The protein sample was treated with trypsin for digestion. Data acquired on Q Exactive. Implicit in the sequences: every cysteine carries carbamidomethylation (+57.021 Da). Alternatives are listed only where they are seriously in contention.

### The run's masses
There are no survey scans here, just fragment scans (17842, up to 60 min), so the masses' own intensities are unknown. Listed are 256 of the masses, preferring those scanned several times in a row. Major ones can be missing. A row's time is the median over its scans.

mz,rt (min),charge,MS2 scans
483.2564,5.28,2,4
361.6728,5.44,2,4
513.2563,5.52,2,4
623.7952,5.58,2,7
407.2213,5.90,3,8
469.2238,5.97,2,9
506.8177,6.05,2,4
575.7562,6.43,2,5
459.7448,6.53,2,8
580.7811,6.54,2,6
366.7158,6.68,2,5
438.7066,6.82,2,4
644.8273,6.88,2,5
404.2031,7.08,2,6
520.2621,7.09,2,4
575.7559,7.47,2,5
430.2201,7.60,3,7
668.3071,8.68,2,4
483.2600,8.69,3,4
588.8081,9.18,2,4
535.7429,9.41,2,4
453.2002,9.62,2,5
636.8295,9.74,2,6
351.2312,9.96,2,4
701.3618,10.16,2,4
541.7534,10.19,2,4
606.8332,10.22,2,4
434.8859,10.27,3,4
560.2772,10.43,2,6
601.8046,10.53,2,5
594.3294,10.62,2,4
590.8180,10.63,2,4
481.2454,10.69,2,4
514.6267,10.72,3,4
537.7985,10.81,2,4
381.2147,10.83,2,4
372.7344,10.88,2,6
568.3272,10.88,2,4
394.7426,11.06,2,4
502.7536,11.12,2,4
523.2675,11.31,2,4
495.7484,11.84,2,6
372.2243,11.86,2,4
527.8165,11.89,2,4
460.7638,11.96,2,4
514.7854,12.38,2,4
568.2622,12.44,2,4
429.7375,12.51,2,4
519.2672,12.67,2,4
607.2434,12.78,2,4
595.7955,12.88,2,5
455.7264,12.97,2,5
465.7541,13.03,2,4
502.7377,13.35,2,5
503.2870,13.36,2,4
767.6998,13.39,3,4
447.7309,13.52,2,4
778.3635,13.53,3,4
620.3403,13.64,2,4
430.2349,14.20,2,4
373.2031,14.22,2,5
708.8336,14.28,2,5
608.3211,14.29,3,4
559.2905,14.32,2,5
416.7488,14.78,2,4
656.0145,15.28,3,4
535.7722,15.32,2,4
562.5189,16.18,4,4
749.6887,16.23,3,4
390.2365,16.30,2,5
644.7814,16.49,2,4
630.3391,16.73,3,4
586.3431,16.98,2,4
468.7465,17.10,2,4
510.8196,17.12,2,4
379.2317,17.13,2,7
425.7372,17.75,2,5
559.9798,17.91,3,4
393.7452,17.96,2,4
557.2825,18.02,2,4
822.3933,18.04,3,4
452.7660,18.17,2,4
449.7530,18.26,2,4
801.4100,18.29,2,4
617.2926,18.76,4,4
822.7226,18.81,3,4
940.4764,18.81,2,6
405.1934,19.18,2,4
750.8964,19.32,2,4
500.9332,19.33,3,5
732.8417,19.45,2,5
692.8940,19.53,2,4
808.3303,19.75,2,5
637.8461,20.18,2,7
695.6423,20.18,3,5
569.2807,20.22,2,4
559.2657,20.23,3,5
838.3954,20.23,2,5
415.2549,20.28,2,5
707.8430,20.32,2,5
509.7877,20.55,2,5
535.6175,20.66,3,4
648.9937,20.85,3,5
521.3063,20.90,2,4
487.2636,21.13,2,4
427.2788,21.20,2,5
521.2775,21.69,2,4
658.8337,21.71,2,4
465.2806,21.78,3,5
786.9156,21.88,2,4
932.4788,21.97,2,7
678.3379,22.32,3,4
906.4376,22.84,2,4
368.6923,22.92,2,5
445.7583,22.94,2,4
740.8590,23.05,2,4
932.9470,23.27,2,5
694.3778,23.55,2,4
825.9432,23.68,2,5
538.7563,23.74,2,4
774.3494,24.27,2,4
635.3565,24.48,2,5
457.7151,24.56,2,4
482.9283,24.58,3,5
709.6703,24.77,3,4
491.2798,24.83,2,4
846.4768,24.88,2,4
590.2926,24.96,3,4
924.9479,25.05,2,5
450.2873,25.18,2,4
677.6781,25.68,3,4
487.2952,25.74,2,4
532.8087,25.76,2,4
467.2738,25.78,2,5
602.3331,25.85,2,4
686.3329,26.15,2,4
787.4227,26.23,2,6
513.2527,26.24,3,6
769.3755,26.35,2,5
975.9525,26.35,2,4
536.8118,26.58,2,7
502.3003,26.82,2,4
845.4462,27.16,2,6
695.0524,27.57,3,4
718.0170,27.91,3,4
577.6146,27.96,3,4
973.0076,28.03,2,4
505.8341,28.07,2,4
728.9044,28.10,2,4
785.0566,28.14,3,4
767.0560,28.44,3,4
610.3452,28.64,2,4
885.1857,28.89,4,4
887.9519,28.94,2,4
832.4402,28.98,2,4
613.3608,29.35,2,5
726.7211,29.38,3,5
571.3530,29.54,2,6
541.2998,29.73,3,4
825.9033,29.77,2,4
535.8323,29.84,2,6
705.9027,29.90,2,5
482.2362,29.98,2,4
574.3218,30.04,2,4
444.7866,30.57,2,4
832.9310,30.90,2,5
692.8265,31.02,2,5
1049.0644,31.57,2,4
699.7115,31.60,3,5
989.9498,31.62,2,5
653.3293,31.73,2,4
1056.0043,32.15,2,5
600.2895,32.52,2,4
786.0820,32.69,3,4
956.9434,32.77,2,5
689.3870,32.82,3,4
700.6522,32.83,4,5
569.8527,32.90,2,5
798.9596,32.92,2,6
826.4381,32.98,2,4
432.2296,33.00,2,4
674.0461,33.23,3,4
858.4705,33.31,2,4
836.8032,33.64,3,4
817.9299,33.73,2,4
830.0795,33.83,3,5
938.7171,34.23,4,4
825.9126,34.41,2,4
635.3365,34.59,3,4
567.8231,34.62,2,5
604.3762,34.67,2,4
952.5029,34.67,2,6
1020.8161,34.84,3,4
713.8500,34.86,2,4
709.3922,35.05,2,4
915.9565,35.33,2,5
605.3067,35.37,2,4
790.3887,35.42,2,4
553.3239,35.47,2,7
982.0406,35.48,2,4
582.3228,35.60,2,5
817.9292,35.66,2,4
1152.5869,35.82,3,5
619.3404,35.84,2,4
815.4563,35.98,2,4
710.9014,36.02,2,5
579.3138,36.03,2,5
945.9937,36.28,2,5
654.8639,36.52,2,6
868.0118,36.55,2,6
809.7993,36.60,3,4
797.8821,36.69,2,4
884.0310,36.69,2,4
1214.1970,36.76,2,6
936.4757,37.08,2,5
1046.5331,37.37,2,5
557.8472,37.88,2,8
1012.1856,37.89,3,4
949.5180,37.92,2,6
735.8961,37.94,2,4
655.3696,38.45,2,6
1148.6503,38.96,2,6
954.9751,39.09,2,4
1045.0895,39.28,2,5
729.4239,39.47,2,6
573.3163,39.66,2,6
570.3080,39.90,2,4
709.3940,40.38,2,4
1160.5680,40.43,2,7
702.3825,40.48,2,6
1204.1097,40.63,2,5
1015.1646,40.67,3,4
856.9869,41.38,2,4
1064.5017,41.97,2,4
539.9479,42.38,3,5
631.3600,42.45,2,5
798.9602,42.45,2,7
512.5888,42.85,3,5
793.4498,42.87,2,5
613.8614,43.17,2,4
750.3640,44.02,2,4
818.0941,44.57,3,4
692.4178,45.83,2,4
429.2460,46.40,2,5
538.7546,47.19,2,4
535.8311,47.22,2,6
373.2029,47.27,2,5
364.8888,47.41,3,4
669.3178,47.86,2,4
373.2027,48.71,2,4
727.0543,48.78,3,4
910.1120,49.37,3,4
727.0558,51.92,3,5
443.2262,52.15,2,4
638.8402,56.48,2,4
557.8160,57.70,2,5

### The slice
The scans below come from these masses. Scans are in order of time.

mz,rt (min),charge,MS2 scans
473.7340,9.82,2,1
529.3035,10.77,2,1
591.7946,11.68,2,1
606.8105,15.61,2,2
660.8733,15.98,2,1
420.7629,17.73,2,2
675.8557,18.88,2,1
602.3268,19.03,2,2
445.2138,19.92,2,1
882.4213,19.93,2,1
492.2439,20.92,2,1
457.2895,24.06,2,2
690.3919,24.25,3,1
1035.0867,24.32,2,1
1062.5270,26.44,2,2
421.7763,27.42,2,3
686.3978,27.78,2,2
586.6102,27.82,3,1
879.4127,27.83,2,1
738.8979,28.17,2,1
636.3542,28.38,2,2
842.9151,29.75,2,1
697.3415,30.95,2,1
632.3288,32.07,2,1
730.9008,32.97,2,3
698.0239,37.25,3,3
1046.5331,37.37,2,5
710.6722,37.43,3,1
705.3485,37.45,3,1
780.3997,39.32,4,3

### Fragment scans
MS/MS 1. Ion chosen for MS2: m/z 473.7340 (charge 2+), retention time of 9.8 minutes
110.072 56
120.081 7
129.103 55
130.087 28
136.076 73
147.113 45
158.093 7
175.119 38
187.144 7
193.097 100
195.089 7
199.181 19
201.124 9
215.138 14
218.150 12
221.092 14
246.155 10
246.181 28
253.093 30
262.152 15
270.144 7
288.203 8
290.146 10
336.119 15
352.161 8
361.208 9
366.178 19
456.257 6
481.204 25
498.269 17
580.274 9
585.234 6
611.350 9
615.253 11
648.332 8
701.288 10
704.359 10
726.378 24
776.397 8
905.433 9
Leading candidate: GYDLHDVK
How sure: secure, 99%
Matched peaks: 110.072 [immonium H]; 129.103 [y1-H2O]; 130.087 [y1-NH3]; 136.076 [immonium Y]; 147.113 [y1]; 193.097 [a2]; 221.092 [b2]; 246.181 [y2]; 253.093 [internal HD]; 336.119 [b3]; 352.161 [internal HDV]; 361.208 [y3]; 366.178 [internal DLH]; 481.204 [internal DLHD]; 498.269 [y4]; 611.350 [y5]; 701.288 [b6]; 726.378 [y6]

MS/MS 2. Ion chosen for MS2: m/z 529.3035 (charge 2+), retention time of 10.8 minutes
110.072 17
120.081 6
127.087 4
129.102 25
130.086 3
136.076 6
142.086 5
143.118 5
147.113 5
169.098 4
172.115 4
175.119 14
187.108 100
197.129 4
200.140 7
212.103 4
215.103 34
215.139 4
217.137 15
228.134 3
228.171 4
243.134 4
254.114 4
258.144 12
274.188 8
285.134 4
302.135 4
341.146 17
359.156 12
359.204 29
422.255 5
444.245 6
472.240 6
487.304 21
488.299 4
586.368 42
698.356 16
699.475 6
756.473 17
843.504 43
Leading candidate: DVSGIVKPSR
How sure: secure, 99%
Matched peaks: 175.119 [y1]; 187.108 [a2]; 215.103 [b2]; 228.171 [internal VK]; 258.144 [internal SGI]; 302.135 [b3]; 341.146 [b4-H2O]; 359.156 [b4]; 359.204 [y3]; 422.255 [y8++]; 444.245 [a5]; 472.240 [b5]; 487.304 [y4]; 586.368 [y5]; 756.473 [y7]; 843.504 [y8]

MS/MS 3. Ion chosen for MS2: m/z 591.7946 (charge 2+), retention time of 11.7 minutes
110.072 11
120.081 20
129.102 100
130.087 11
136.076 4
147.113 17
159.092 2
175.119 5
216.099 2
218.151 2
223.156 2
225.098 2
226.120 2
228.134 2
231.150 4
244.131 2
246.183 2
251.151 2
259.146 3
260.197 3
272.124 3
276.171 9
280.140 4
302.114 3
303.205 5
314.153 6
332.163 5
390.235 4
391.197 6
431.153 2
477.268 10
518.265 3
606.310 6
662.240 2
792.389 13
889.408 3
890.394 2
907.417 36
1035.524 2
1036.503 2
Leading candidate: FKDWESSGVK
How sure: secure, 99%
Matched peaks: 120.081 [immonium F]; 129.102 [y1-H2O]; 130.087 [y1-NH3]; 147.113 [y1]; 159.092 [immonium W]; 244.131 [internal KD]; 246.183 [y2]; 259.146 [b2-NH3]; 276.171 [b2]; 302.114 [internal DW]; 303.205 [y3]; 390.235 [y4]; 391.197 [b3]; 431.153 [internal DWE]; 477.268 [y5]; 518.265 [y9++]; 606.310 [y6]; 792.389 [y7]; 889.408 [y8-H2O]; 890.394 [y8-NH3]; 907.417 [y8]

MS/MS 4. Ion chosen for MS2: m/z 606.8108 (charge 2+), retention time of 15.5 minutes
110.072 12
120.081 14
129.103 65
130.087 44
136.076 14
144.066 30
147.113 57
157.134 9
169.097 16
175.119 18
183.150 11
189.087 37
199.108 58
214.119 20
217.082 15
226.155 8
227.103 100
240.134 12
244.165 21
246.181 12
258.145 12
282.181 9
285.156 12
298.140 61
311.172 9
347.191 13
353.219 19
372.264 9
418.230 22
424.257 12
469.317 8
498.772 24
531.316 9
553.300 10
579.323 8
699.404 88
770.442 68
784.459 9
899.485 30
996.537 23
Leading candidate: DTPEAPALAAEK
How sure: secure, 99%
Matched peaks: 129.103 [y1-H2O]; 130.087 [y1-NH3]; 147.113 [y1]; 169.097 [internal AP]; 189.087 [a2]; 199.108 [internal TP]; 217.082 [b2]; 227.103 [internal PE]; 240.134 [internal APA]; 258.145 [y2-H2O]; 282.181 [internal PAL]; 298.140 [internal PEA]; 347.191 [y3]; 353.219 [internal APAL]; 418.230 [y4]; 424.257 [internal PALAA]; 498.772 [y10++]; 531.316 [y5]; 553.300 [internal PALAAE]; 699.404 [y7]; 770.442 [y8]; 899.485 [y9]; 996.537 [y10]

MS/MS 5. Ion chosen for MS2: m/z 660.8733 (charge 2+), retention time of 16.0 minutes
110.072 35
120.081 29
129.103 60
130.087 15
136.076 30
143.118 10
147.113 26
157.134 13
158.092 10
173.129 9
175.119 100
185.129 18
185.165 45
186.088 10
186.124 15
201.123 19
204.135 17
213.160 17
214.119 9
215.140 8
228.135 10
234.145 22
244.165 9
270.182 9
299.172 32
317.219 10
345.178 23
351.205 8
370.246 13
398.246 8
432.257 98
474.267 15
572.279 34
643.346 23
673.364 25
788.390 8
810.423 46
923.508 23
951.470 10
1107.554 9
Leading candidate: LANVLHANELAR
How sure: secure, 99%
Matched peaks: 110.072 [immonium H]; 157.134 [a2]; 158.092 [y1-NH3]; 175.119 [y1]; 185.129 [b2]; 299.172 [b3]; 351.205 [b7-H2O++]; 673.364 [y6]; 810.423 [y7]; 923.508 [y8]

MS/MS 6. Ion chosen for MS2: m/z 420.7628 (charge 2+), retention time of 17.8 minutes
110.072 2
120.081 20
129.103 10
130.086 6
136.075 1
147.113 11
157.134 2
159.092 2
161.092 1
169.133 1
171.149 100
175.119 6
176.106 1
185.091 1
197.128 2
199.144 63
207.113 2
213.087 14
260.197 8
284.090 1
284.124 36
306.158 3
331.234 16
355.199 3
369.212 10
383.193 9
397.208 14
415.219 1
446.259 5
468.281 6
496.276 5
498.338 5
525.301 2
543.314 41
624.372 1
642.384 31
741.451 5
Leading candidate: VVVPDALK
How sure: secure, 99%
Matched peaks: 129.103 [y1-H2O]; 130.086 [y1-NH3]; 147.113 [y1]; 169.133 [internal VP-CO]; 171.149 [a2]; 185.091 [internal PD-CO]; 197.128 [internal VP]; 199.144 [b2]; 213.087 [internal PD]; 260.197 [y2]; 284.124 [internal PDA]; 331.234 [y3]; 383.193 [internal VPDA]; 397.208 [internal PDAL]; 446.259 [y4]; 525.301 [y5-H2O]; 543.314 [y5]; 624.372 [y6-H2O]; 642.384 [y6]; 741.451 [y7]

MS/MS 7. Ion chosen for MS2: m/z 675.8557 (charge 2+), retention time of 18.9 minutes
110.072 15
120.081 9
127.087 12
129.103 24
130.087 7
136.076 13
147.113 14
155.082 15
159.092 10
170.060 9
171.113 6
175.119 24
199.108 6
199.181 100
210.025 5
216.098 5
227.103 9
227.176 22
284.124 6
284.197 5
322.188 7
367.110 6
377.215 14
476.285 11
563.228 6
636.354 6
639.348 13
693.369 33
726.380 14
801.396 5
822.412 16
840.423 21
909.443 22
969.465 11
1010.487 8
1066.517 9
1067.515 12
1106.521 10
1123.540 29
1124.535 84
Leading candidate: LIAGSSEGGSAVFR
How sure: probable, 95%
Also possible: LIGASSEGGSAVFR, outside chance, 5%
The order of two neighbouring residues is in doubt.
Matched peaks, assuming the first: 120.081 [immonium F]; 171.113 [internal AV]; 175.119 [y1]; 199.181 [a2]; 216.098 [internal AGS]; 227.176 [b2]; 322.188 [y2]; 636.354 [y6]; 693.369 [y7]; 822.412 [y8]; 909.443 [y9]; 1106.521 [y12-H2O]; 1124.535 [y12]

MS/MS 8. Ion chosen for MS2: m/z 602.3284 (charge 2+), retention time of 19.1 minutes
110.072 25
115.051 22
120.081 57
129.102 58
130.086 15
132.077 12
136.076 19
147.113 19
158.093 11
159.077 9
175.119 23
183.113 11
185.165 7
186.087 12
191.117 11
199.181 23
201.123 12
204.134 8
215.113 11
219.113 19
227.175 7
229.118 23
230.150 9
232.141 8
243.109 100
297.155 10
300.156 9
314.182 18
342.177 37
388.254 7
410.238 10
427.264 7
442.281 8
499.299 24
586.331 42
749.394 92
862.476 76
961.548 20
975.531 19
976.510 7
Leading candidate: GGQVIYSGPLGR
How sure: secure, 99%
Matched peaks: 115.051 [b2]; 136.076 [immonium Y]; 158.093 [y1-NH3]; 175.119 [y1]; 186.087 [internal GQ]; 215.113 [a3]; 232.141 [y2]; 243.109 [b3]; 314.182 [a4]; 342.177 [b4]; 442.281 [y4]; 499.299 [y5]; 586.331 [y6]; 749.394 [y7]; 862.476 [y8]; 961.548 [y9]

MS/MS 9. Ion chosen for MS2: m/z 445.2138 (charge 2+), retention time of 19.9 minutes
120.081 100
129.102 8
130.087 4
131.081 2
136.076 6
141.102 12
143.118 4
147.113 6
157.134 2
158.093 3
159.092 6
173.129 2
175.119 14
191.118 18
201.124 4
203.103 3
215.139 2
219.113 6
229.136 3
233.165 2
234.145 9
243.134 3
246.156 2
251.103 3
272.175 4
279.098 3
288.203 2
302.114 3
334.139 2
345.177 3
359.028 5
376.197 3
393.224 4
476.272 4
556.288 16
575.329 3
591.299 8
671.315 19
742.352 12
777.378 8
Leading candidate: FADYFAR
How sure: probable, 95%
Matched peaks: 120.081 [immonium F]; 136.076 [immonium Y]; 158.093 [y1-NH3]; 175.119 [y1]; 191.118 [a2]; 219.113 [b2]; 246.156 [y2]; 251.103 [internal DY-CO]; 279.098 [internal DY]; 334.139 [b3]; 376.197 [y3-NH3]; 393.224 [y3]; 556.288 [y4]; 671.315 [y5]; 742.352 [y6]

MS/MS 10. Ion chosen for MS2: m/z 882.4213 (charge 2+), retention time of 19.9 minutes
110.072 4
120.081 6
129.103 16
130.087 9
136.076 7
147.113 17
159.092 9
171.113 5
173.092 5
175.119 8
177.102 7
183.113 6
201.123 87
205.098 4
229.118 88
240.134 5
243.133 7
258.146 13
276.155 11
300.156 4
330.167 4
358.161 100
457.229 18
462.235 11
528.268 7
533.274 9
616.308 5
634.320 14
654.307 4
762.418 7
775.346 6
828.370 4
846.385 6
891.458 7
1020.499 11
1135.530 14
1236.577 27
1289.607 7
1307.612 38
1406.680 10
Leading candidate: DLEVATDEEKTAWEK
How sure: secure, 99%
Matched peaks: 129.103 [y1-H2O]; 130.087 [y1-NH3]; 147.113 [y1]; 159.092 [immonium W]; 171.113 [internal VA]; 173.092 [internal AT]; 201.123 [a2]; 229.118 [b2]; 243.133 [internal LE]; 258.146 [y2-H2O]; 276.155 [y2]; 300.156 [internal EVA]; 330.167 [a3]; 358.161 [b3]; 457.229 [b4]; 462.235 [y3]; 528.268 [b5]; 533.274 [y4]; 616.308 [y5-H2O]; 634.320 [y5]; 654.307 [y11++]; 762.418 [y6]; 891.458 [y7]; 1020.499 [y8]; 1135.530 [y9]; 1236.577 [y10]; 1289.607 [y11-H2O]; 1307.612 [y11]; 1406.680 [y12]

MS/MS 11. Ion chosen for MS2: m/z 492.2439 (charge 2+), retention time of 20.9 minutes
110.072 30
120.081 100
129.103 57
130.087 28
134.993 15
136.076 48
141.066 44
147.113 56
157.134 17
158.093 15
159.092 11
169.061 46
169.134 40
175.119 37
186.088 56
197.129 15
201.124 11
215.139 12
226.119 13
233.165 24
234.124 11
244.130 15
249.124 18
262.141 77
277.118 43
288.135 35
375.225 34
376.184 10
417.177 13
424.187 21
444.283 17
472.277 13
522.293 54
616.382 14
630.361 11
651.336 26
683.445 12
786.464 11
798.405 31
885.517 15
Leading candidate: ANFEFIDK
How sure: secure, 99%
Matched peaks: 120.081 [immonium F]; 129.103 [y1-H2O]; 130.087 [y1-NH3]; 147.113 [y1]; 158.093 [a2]; 169.061 [b2-NH3]; 186.088 [b2]; 244.130 [y2-H2O]; 249.124 [internal FE-CO]; 262.141 [y2]; 277.118 [internal FE]; 375.225 [y3]; 424.187 [internal FEF]; 522.293 [y4]; 651.336 [y5]; 798.405 [y6]

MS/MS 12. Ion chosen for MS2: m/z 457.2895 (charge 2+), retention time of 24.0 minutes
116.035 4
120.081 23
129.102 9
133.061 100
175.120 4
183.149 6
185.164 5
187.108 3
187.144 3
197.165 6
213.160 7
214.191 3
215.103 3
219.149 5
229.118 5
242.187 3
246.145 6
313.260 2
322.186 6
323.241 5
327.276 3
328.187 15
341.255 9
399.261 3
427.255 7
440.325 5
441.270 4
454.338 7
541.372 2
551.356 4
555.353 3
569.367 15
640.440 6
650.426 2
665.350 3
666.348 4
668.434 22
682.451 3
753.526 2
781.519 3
Leading candidate: KLVLDVIN
How sure: secure, 99%
Matched peaks: 116.035 [y1-NH3]; 133.061 [y1]; 185.164 [internal LV-CO]; 187.108 [internal DV-CO]; 213.160 [internal LV]; 214.191 [a2]; 215.103 [internal DV]; 229.118 [y2-NH3]; 242.187 [b2]; 246.145 [y2]; 313.260 [a3]; 323.241 [b3-H2O]; 328.187 [y3-NH3]; 341.255 [b3]; 427.255 [internal VLDV]; 441.270 [internal LVLD]; 454.338 [b4]; 541.372 [a5]; 551.356 [b5-H2O]; 569.367 [b5]; 640.440 [a6]; 650.426 [b6-H2O]; 668.434 [b6]; 753.526 [a7]; 781.519 [b7]

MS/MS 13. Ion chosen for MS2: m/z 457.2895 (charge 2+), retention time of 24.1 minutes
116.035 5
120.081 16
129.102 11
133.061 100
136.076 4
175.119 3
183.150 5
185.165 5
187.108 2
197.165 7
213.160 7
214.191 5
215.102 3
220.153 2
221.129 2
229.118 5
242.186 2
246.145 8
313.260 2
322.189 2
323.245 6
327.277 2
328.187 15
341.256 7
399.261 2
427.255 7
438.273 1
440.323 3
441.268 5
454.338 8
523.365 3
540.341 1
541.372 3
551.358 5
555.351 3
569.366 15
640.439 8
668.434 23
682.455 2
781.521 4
Same precursor as scan 12 and at about the same time. Recurring here: scan 12's b2, b3, b4, b5, b6, b7, y1 and y2.
Leading candidate: KLVLDVIN
How sure: secure, 99%
Matched peaks: 116.035 [y1-NH3]; 133.061 [y1]; 185.165 [internal LV-CO]; 187.108 [internal DV-CO]; 213.160 [internal LV]; 214.191 [a2]; 215.102 [internal DV]; 229.118 [y2-NH3]; 242.186 [b2]; 246.145 [y2]; 313.260 [a3]; 323.245 [b3-H2O]; 328.187 [y3-NH3]; 341.256 [b3]; 427.255 [internal VLDV]; 441.268 [internal LVLD]; 454.338 [b4]; 541.372 [a5]; 551.358 [b5-H2O]; 569.366 [b5]; 640.439 [a6]; 668.434 [b6]; 781.521 [b7]

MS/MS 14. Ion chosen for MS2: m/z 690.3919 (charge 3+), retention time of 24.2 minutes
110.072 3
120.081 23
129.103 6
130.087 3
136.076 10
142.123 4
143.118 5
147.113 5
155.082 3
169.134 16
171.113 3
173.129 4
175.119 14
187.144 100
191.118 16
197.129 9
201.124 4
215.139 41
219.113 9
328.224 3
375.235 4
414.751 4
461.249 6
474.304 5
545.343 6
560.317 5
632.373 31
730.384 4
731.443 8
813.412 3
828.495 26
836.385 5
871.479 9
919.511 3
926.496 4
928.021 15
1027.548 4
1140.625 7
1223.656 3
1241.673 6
Leading candidate: TLLTVRPETETPVSAVSIR
How sure: secure, 99%
Matched peaks: 143.118 [internal AV-CO]; 171.113 [internal AV]; 173.129 [internal TV-CO]; 175.119 [y1]; 187.144 [a2]; 197.129 [b2-H2O]; 201.124 [internal TV]; 215.139 [b2]; 328.224 [b3]; 375.235 [y3]; 414.751 [y8++]; 474.304 [y4]; 545.343 [y5]; 632.373 [y6]; 731.443 [y7]; 828.495 [y8]; 871.479 [y16++]; 919.511 [y17-NH3++]; 928.021 [y17++]; 1140.625 [b10]; 1223.656 [b11-H2O]; 1241.673 [b11]

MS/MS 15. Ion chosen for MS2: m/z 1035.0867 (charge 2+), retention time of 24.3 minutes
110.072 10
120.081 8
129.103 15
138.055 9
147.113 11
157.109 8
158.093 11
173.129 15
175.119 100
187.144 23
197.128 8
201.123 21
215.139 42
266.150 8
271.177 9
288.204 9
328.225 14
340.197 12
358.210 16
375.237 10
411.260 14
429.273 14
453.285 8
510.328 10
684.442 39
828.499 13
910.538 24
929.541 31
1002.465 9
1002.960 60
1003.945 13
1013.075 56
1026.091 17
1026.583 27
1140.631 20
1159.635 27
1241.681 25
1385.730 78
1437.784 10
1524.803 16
Same neutral mass as scan 14, at another charge and at about the same time. Recurring here: that scan's b2, b3, b10, b11, y1, y3 and y8.
Leading candidate: TLLTVRPETETPVSAVSIR
How sure: secure, 99%
Matched peaks: 157.109 [y1-H2O]; 158.093 [y1-NH3]; 173.129 [internal TV-CO]; 175.119 [y1]; 187.144 [a2]; 197.128 [b2-H2O]; 201.123 [internal TV]; 215.139 [b2]; 271.177 [y2-NH3]; 288.204 [y2]; 328.225 [b3]; 358.210 [y3-NH3]; 375.237 [y3]; 411.260 [b4-H2O]; 429.273 [b4]; 510.328 [b5-H2O]; 684.442 [b6]; 828.499 [y8]; 910.538 [b8]; 929.541 [y9]; 1026.091 [prec-H2O++]; 1026.583 [prec-NH3++]; 1140.631 [b10]; 1159.635 [y11]; 1241.681 [b11]; 1385.730 [y13]; 1437.784 [b13]

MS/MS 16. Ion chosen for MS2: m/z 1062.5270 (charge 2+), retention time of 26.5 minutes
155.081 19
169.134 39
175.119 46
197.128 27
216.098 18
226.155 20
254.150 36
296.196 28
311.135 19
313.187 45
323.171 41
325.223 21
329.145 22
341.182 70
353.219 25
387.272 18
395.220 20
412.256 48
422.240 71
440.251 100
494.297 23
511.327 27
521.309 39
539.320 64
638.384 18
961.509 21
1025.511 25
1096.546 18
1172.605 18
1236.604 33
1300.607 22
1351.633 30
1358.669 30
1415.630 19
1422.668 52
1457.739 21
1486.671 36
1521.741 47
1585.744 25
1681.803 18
Leading candidate: VSGPVVVADGM(+15.99)AGAAM(+15.99)YELVR
How sure: secure, 98%
Matched peaks: 155.081 [internal GP]; 169.134 [internal PV-CO]; 175.119 [y1]; 197.128 [internal PV]; 254.150 [internal GPV]; 296.196 [internal PVV]; 313.187 [a4]; 323.171 [b4-H2O]; 341.182 [b4]; 353.219 [internal GPVV]; 387.272 [y3]; 412.256 [a5]; 422.240 [b5-H2O]; 440.251 [b5]; 511.327 [a6]; 521.309 [b6-H2O]; 539.320 [b6]; 638.384 [b7]; 961.509 [y9-CH4SO]; 1025.511 [y9]; 1096.546 [y10]; 1236.604 [y12-CH4SO]; 1300.607 [y12]; 1351.633 [y13-CH4SO]; 1415.630 [y13]; 1422.668 [y14-CH4SO]; 1486.671 [y14]; 1521.741 [y15-CH4SO]; 1585.744 [y15]

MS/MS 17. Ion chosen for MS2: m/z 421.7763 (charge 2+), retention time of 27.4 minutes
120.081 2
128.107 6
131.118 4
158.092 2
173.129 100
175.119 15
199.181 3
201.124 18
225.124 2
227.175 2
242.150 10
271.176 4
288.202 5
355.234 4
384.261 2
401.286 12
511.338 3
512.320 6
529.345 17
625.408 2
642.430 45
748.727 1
Leading candidate: SILQLLR
How sure: probable, 90%
Matched peaks: 158.092 [y1-NH3]; 173.129 [a2]; 175.119 [y1]; 199.181 [internal IL-CO]; 201.124 [b2]; 227.175 [internal IL]; 242.150 [internal LQ]; 271.176 [y2-NH3]; 288.202 [y2]; 355.234 [internal ILQ]; 384.261 [y3-NH3]; 401.286 [y3]; 511.338 [y4-H2O]; 512.320 [y4-NH3]; 529.345 [y4]; 625.408 [y5-NH3]; 642.430 [y5]

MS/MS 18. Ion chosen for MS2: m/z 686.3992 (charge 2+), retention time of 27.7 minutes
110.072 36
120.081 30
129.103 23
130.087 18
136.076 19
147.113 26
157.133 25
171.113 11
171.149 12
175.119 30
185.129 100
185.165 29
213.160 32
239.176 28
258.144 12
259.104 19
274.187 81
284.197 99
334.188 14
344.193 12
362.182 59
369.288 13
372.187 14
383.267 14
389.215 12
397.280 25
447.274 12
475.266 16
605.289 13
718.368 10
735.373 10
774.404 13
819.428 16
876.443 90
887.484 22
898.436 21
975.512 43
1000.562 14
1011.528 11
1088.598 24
Leading candidate: not identified

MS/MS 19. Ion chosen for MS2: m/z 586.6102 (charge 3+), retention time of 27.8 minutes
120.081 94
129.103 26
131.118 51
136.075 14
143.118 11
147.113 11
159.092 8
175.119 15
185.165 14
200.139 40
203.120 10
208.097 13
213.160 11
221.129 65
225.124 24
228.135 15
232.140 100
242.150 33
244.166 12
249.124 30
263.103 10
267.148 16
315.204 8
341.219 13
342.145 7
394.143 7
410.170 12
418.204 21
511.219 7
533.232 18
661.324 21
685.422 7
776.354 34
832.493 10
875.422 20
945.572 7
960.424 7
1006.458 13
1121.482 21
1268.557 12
Leading candidate: IQTFFDMVDKDADGR
How sure: secure, 99%
Matched peaks: 120.081 [immonium F]; 175.119 [y1]; 221.129 [internal TF-CO]; 225.124 [b2-NH3]; 232.140 [y2]; 242.150 [b2]; 249.124 [internal TF]; 263.103 [internal FD]; 315.204 [a3]; 394.143 [internal FDM]; 410.170 [internal FFD]; 418.204 [y4]; 511.219 [internal TFFD]; 533.232 [y5]; 661.324 [y6]; 776.354 [y7]; 875.422 [y8]; 1006.458 [y9]; 1121.482 [y10]; 1268.557 [y11]

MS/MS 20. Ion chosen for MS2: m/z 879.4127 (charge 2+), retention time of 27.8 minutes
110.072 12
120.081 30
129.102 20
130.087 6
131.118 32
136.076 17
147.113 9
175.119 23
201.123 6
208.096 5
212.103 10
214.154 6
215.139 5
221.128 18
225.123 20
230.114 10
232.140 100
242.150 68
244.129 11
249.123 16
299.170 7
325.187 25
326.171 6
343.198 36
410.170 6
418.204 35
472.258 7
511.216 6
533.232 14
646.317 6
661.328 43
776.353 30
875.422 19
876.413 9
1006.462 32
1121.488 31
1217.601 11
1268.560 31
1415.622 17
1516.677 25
Same neutral mass as scan 19, at another charge and at about the same time. Recurring here: that scan's y4, y5, y6, y7, y8, y9, y10 and y11.
Leading candidate: IQTFFDMVDKDADGR
How sure: secure, 99%
Matched peaks: 120.081 [immonium F]; 175.119 [y1]; 212.103 [internal QT-H2O]; 214.154 [a2]; 221.128 [internal TF-CO]; 225.123 [b2-NH3]; 230.114 [internal QT]; 232.140 [y2]; 242.150 [b2]; 244.129 [internal DK]; 249.123 [internal TF]; 325.187 [b3-H2O]; 326.171 [b3-NH3]; 343.198 [b3]; 410.170 [internal FFD]; 418.204 [y4]; 472.258 [b4-H2O]; 511.216 [internal TFFD]; 533.232 [y5]; 661.328 [y6]; 776.353 [y7]; 875.422 [y8]; 1006.462 [y9]; 1121.488 [y10]; 1268.560 [y11]; 1415.622 [y12]; 1516.677 [y13]

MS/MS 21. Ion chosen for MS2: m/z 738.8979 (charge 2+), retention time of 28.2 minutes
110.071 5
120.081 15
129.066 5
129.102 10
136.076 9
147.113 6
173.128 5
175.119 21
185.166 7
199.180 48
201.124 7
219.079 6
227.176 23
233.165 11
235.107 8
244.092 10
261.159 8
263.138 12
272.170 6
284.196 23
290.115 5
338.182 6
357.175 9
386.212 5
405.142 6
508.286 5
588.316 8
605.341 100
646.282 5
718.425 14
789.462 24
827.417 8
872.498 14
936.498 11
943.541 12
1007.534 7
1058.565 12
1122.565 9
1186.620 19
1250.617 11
Leading candidate: LLGADAM(+15.99)AIPGLYR
How sure: secure, 99%
Matched peaks: 129.066 [internal GA]; 136.076 [immonium Y]; 175.119 [y1]; 199.180 [a2]; 219.079 [internal AM(+15.99)]; 227.176 [b2]; 244.092 [internal GAD]; 284.196 [b3]; 290.115 [internal AM(+15.99)A]; 338.182 [y2]; 357.175 [internal LGAD]; 405.142 [internal ADAM(+15.99)]; 508.286 [y4]; 588.316 [y5-NH3]; 605.341 [y5]; 718.425 [y6]; 789.462 [y7]; 872.498 [y8-CH4SO]; 936.498 [y8]; 943.541 [y9-CH4SO]; 1007.534 [y9]; 1058.565 [y10-CH4SO]; 1122.565 [y10]; 1186.620 [y12-CH4SO]; 1250.617 [y12]

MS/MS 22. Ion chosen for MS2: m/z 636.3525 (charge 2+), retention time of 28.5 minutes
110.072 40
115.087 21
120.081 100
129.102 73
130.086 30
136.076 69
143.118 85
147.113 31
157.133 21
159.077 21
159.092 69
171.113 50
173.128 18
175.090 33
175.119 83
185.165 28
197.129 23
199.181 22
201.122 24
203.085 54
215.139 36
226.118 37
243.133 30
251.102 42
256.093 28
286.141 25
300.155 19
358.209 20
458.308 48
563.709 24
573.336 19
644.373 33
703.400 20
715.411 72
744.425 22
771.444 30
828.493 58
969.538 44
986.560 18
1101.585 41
Leading candidate: AVDSALAADLGLR
How sure: secure, 99%
Matched peaks: 143.118 [a2]; 171.113 [b2]; 175.119 [y1]; 286.141 [b3]; 300.155 [internal ADL]; 358.209 [y7++]; 458.308 [y4]; 573.336 [y5]; 644.373 [y6]; 715.411 [y7]; 828.493 [y8]; 969.538 [y10-NH3]; 986.560 [y10]; 1101.585 [y11]

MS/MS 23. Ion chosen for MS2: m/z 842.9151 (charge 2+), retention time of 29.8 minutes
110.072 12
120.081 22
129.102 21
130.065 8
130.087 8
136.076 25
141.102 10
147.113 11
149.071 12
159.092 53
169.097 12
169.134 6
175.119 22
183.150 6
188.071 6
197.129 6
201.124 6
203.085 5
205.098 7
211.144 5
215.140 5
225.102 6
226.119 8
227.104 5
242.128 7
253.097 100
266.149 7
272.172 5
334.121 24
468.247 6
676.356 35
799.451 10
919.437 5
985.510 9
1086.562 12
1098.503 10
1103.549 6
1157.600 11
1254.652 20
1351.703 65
Leading candidate: WM(+15.99)PPATGELRPEVW
How sure: probable, 95%
Matched peaks: 159.092 [immonium W]; 205.098 [y1]; 266.149 [internal PPA]; 334.121 [b2]; 676.356 [y12++]; 799.451 [y6]; 985.510 [y8]; 1086.562 [y9]; 1157.600 [y10]; 1254.652 [y11]; 1351.703 [y12]

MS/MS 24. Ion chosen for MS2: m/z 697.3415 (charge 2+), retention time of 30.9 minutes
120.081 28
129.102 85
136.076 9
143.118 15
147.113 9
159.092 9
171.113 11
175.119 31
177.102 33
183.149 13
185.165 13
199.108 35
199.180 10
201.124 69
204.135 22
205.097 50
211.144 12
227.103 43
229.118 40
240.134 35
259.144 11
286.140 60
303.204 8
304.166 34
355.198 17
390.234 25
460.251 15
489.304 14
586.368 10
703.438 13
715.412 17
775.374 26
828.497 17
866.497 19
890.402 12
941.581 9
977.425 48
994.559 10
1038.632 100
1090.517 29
Leading candidate: GFVISDWQ(+0.98)GIDR
How sure: probable, 85%
Also possible: GFVISDWEGIDR, outside chance, 10%
Different peptides fit this precursor.
Matched peaks, assuming the first: 120.081 [immonium F]; 159.092 [immonium W]; 175.119 [y1]; 177.102 [a2]; 205.097 [b2]; 286.140 [internal GID]; 304.166 [b3]; 460.251 [y4]; 775.374 [y6]; 890.402 [y7]; 977.425 [y8]; 1090.517 [y9]

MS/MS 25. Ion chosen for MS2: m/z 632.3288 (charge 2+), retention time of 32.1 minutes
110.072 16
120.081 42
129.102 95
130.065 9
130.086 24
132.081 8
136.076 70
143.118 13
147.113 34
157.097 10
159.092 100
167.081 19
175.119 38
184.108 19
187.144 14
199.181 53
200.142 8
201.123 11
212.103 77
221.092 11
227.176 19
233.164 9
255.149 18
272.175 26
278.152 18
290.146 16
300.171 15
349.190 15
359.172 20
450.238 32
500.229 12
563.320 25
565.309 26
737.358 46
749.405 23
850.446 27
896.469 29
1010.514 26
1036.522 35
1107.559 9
Leading candidate: GVPNFWLTAMK
How sure: secure, 99%
Matched peaks: 120.081 [immonium F]; 129.102 [a2]; 130.086 [y1-NH3]; 147.113 [y1]; 157.097 [b2]; 159.092 [immonium W]; 184.108 [internal PN-CO]; 212.103 [internal PN]; 272.175 [internal WL-CO]; 278.152 [y2]; 300.171 [internal WL]; 349.190 [y3]; 359.172 [internal PNF]; 450.238 [y4]; 563.320 [y5]; 749.405 [y6]; 896.469 [y7]; 1010.514 [y8]; 1107.559 [y9]

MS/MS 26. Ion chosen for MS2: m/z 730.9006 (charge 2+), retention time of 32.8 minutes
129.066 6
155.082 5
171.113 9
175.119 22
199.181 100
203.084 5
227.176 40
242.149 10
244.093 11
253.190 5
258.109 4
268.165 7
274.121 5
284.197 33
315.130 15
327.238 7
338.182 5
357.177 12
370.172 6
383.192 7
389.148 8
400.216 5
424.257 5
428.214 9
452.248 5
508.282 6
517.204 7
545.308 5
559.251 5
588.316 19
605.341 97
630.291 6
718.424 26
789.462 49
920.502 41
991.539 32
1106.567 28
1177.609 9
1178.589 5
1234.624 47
Relative to scan 21, this peptide measures about 15.99 Da lighter. Shared peaks include that scan's b2, b3, y1, y2, y5, y6 and y7. Shifted by that mass: that scan's y8 to 920.502, y9 to 991.539, y10 to 1106.567, y12 to 1234.624.
Leading candidate: LLGADAMAIPGLYR
How sure: secure, 99%
Matched peaks: 129.066 [internal GA]; 155.082 [internal PG]; 171.113 [internal LG]; 175.119 [y1]; 199.181 [a2]; 203.084 [internal AM]; 227.176 [b2]; 242.149 [internal LGA]; 244.093 [internal GAD]; 258.109 [internal ADA]; 268.165 [internal IPG]; 274.121 [internal AMA]; 284.197 [b3]; 315.130 [internal GADA]; 338.182 [y2]; 357.177 [internal LGAD]; 389.148 [internal ADAM]; 452.248 [b5-H2O]; 588.316 [y5-NH3]; 605.341 [y5]; 718.424 [y6]; 789.462 [y7]; 920.502 [y8]; 991.539 [y9]; 1106.567 [y10]; 1177.609 [y11]; 1234.624 [y12]

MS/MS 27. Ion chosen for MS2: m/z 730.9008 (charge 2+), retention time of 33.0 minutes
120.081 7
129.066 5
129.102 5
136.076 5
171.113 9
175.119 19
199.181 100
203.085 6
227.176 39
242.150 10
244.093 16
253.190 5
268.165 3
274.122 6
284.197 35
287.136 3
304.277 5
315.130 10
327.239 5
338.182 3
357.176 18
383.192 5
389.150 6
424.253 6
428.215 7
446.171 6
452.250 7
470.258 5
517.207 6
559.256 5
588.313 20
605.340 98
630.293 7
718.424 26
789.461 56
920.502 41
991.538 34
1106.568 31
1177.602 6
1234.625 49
Same precursor as scan 26 and at about the same time. Shared peaks include that scan's y5, y6, y7, y8, y9, y10, y11 and y12.
Leading candidate: LLGADAMAIPGLYR
How sure: secure, 99%
Matched peaks: 129.066 [internal GA]; 136.076 [immonium Y]; 171.113 [internal LG]; 175.119 [y1]; 199.181 [a2]; 203.085 [internal AM]; 227.176 [b2]; 242.150 [internal LGA]; 244.093 [internal GAD]; 268.165 [internal IPG]; 274.122 [internal AMA]; 284.197 [b3]; 315.130 [internal GADA]; 338.182 [y2]; 357.176 [internal LGAD]; 389.150 [internal ADAM]; 452.250 [b5-H2O]; 470.258 [b5]; 588.313 [y5-NH3]; 605.340 [y5]; 718.424 [y6]; 789.461 [y7]; 920.502 [y8]; 991.538 [y9]; 1106.568 [y10]; 1177.602 [y11]; 1234.625 [y12]

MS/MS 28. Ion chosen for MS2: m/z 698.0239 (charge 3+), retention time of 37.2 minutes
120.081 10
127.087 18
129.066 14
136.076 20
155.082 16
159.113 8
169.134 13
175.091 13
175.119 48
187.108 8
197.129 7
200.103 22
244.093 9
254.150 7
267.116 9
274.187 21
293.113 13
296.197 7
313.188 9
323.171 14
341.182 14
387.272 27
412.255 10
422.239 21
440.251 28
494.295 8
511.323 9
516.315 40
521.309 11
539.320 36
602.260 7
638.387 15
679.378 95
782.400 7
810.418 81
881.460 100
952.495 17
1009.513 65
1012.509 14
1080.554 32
Against scan 16, the neutral mass is about 31.99 Da lighter. Recurring here: scan 16's b4, b5, b6, b7, y1 and y3.
Leading candidate: VSGPVVVADGMAGAAMYELVR
How sure: secure, 99%
Matched peaks: 127.087 [internal GP-CO]; 129.066 [internal AG]; 136.076 [immonium Y]; 155.082 [internal GP]; 159.113 [a2]; 169.134 [internal PV-CO]; 175.119 [y1]; 187.108 [b2]; 197.129 [internal PV]; 200.103 [internal AGA]; 244.093 [internal ADG]; 254.150 [internal GPV]; 274.187 [y2]; 293.113 [internal YE]; 296.197 [internal PVV]; 313.188 [a4]; 323.171 [b4-H2O]; 341.182 [b4]; 387.272 [y3]; 412.255 [a5]; 422.239 [b5-H2O]; 440.251 [b5]; 511.323 [a6]; 516.315 [y4]; 521.309 [b6-H2O]; 539.320 [b6]; 638.387 [b7]; 679.378 [y5]; 810.418 [y6]; 952.495 [y8]; 1009.513 [y9]; 1012.509 [b11]; 1080.554 [y10]

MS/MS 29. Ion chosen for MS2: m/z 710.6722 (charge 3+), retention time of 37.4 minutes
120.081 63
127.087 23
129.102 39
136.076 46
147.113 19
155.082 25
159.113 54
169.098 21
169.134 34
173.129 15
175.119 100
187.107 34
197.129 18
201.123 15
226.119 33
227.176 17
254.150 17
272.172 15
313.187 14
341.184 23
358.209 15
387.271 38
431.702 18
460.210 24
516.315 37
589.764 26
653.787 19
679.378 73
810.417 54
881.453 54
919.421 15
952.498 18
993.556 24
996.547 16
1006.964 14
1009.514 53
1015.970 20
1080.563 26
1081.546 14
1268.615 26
Compared with scan 28, the neutral mass is about 37.94 Da heavier. Shared peaks include that scan's y1, y3, y4, y5, y6, y8, y9 and y10.
Leading candidate: VSGPVVVADGMAGAAMYELVR and a calcium ion in place of two protons (+37.947 Da), position not fixed by the fragments
How sure: probable, 90%
Matched peaks: 127.087 [internal GP-CO]; 136.076 [immonium Y]; 155.082 [internal GP]; 159.113 [a2]; 169.098 [b2-H2O]; 169.134 [internal PV-CO]; 175.119 [y1]; 187.107 [b2]; 197.129 [internal PV]; 226.119 [b3-H2O]; 254.150 [internal GPV]; 313.187 [a4]; 341.184 [b4]; 387.271 [y3]; 516.315 [y4]; 679.378 [y5]; 810.417 [y6]; 881.453 [y7]; 919.421 [b10]; 952.498 [y8]; 1006.964 [y20-H2O++]; 1009.514 [y9]; 1015.970 [y20++]; 1080.563 [y10]; 1268.615 [y12]

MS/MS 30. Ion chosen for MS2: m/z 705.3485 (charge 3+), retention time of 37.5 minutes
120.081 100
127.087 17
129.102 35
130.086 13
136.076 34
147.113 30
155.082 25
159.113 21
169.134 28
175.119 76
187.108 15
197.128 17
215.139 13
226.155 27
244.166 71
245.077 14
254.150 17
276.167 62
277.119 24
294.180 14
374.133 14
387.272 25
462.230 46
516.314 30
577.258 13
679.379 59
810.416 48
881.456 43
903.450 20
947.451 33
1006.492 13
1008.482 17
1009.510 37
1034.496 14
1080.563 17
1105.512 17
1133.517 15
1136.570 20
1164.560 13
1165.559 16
Relative to scan 28, this peptide measures about 21.97 Da heavier. Shared peaks include that scan's b2, y1, y3, y4, y5, y6 and y9. Moved by the same mass: scan 28's b11 to 1034.496.
Leading candidate: VSGPVVVADGMAGAAMYELVR plus a sodium ion in place of a proton (+21.982 Da), site not determined
How sure: probable, 90%
Matched peaks: 136.076 [immonium Y]; 159.113 [a2]; 175.119 [y1]; 187.108 [b2]; 254.150 [internal GPV]; 387.272 [y3]; 516.314 [y4]; 679.379 [y5]; 810.416 [y6]; 881.456 [y7]; 903.450 [b10]; 1009.510 [y9]; 1034.496 [b11]

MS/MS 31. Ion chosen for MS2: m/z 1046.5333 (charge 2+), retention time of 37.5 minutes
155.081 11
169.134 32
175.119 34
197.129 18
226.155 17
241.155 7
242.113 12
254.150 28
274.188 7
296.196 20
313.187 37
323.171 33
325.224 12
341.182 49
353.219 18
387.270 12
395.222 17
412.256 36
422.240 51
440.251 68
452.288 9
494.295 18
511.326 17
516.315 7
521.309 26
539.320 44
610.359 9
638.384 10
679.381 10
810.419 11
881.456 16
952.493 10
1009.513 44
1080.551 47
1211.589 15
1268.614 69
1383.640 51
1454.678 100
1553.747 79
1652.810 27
The same neutral mass as scan 28, at another charge and at about the same time. The peaks in common include that scan's y2, y3, y4, y5, y6, y8, y9 and y10.
Leading candidate: VSGPVVVADGMAGAAMYELVR
How sure: secure, 99%
Matched peaks: 155.081 [internal GP]; 169.134 [internal PV-CO]; 175.119 [y1]; 197.129 [internal PV]; 242.113 [internal SGP]; 254.150 [internal GPV]; 274.188 [y2]; 296.196 [internal PVV]; 313.187 [a4]; 323.171 [b4-H2O]; 341.182 [b4]; 353.219 [internal GPVV]; 387.270 [y3]; 412.256 [a5]; 422.240 [b5-H2O]; 440.251 [b5]; 511.326 [a6]; 516.315 [y4]; 521.309 [b6-H2O]; 539.320 [b6]; 638.384 [b7]; 679.381 [y5]; 810.419 [y6]; 952.493 [y8]; 1009.513 [y9]; 1080.551 [y10]; 1268.614 [y12]; 1383.640 [y13]; 1454.678 [y14]; 1553.747 [y15]; 1652.810 [y16]

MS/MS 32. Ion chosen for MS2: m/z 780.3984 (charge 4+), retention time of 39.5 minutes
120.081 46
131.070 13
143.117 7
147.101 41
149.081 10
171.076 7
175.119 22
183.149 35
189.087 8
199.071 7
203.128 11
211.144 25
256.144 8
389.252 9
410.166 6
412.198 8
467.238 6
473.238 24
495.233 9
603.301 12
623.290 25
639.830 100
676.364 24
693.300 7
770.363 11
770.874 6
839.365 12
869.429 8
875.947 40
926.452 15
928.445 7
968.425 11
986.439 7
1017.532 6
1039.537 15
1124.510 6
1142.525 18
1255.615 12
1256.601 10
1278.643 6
Leading candidate: ESPGGPWQFVGLLPLFDPPRHDSAETIR
How sure: probable, 90%
Matched peaks: 120.081 [immonium F]; 175.119 [y1]; 183.149 [internal LP-CO]; 189.087 [a2]; 199.071 [b2-H2O]; 211.144 [internal LP]; 389.252 [y3]; 410.166 [b5-H2O]; 412.198 [internal PWQ]; 473.238 [internal PLFD]; 495.233 [internal PGGPW]; 603.301 [internal PPRHD]; 623.290 [internal PGGPWQ]; 639.830 [y11++]; 676.364 [y6]; 693.300 [b7-H2O]; 770.874 [y13++]; 839.365 [b8]; 875.947 [y15++]; 928.445 [y8]; 968.425 [b9-H2O]; 986.439 [b9]; 1017.532 [y18++]; 1124.510 [b11-H2O]; 1142.525 [b11]; 1255.615 [b12]; 1256.601 [b23-H2O++]; 1278.643 [y11]

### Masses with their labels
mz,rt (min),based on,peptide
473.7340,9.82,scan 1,GYDLHDVK
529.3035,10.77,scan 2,DVSGIVKPSR
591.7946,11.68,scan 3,FKDWESSGVK
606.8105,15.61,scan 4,DTPEAPALAAEK
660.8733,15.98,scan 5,LANVLHANELAR
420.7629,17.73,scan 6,VVVPDALK
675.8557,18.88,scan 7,LIAGSSEGGSAVFR
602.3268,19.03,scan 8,GGQVIYSGPLGR
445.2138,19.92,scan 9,FADYFAR
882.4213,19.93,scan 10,DLEVATDEEKTAWEK
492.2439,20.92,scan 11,ANFEFIDK
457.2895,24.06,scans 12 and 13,KLVLDVIN
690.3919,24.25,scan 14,TLLTVRPETETPVSAVSIR
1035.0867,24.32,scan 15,TLLTVRPETETPVSAVSIR
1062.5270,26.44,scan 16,VSGPVVVADGM(+15.99)AGAAM(+15.99)YELVR
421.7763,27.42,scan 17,SILQLLR
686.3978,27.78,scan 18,not assigned
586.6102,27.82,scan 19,IQTFFDMVDKDADGR
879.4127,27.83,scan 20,IQTFFDMVDKDADGR
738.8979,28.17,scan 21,LLGADAM(+15.99)AIPGLYR
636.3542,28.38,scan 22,AVDSALAADLGLR
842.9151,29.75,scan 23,WM(+15.99)PPATGELRPEVW
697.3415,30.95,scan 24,GFVISDWQ(+0.98)GIDR
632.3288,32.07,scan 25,GVPNFWLTAMK
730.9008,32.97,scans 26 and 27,LLGADAMAIPGLYR
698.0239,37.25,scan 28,VSGPVVVADGMAGAAMYELVR
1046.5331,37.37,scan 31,VSGPVVVADGMAGAAMYELVR
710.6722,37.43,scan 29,VSGPVVVADGMAGAAMYELVR with a calcium ion in place of two protons (+37.947 Da) (unlocalised)
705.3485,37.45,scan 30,VSGPVVVADGMAGAAMYELVR + a sodium ion in place of a proton (+21.982 Da) (site open)
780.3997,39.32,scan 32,ESPGGPWQFVGLLPLFDPPRHDSAETIR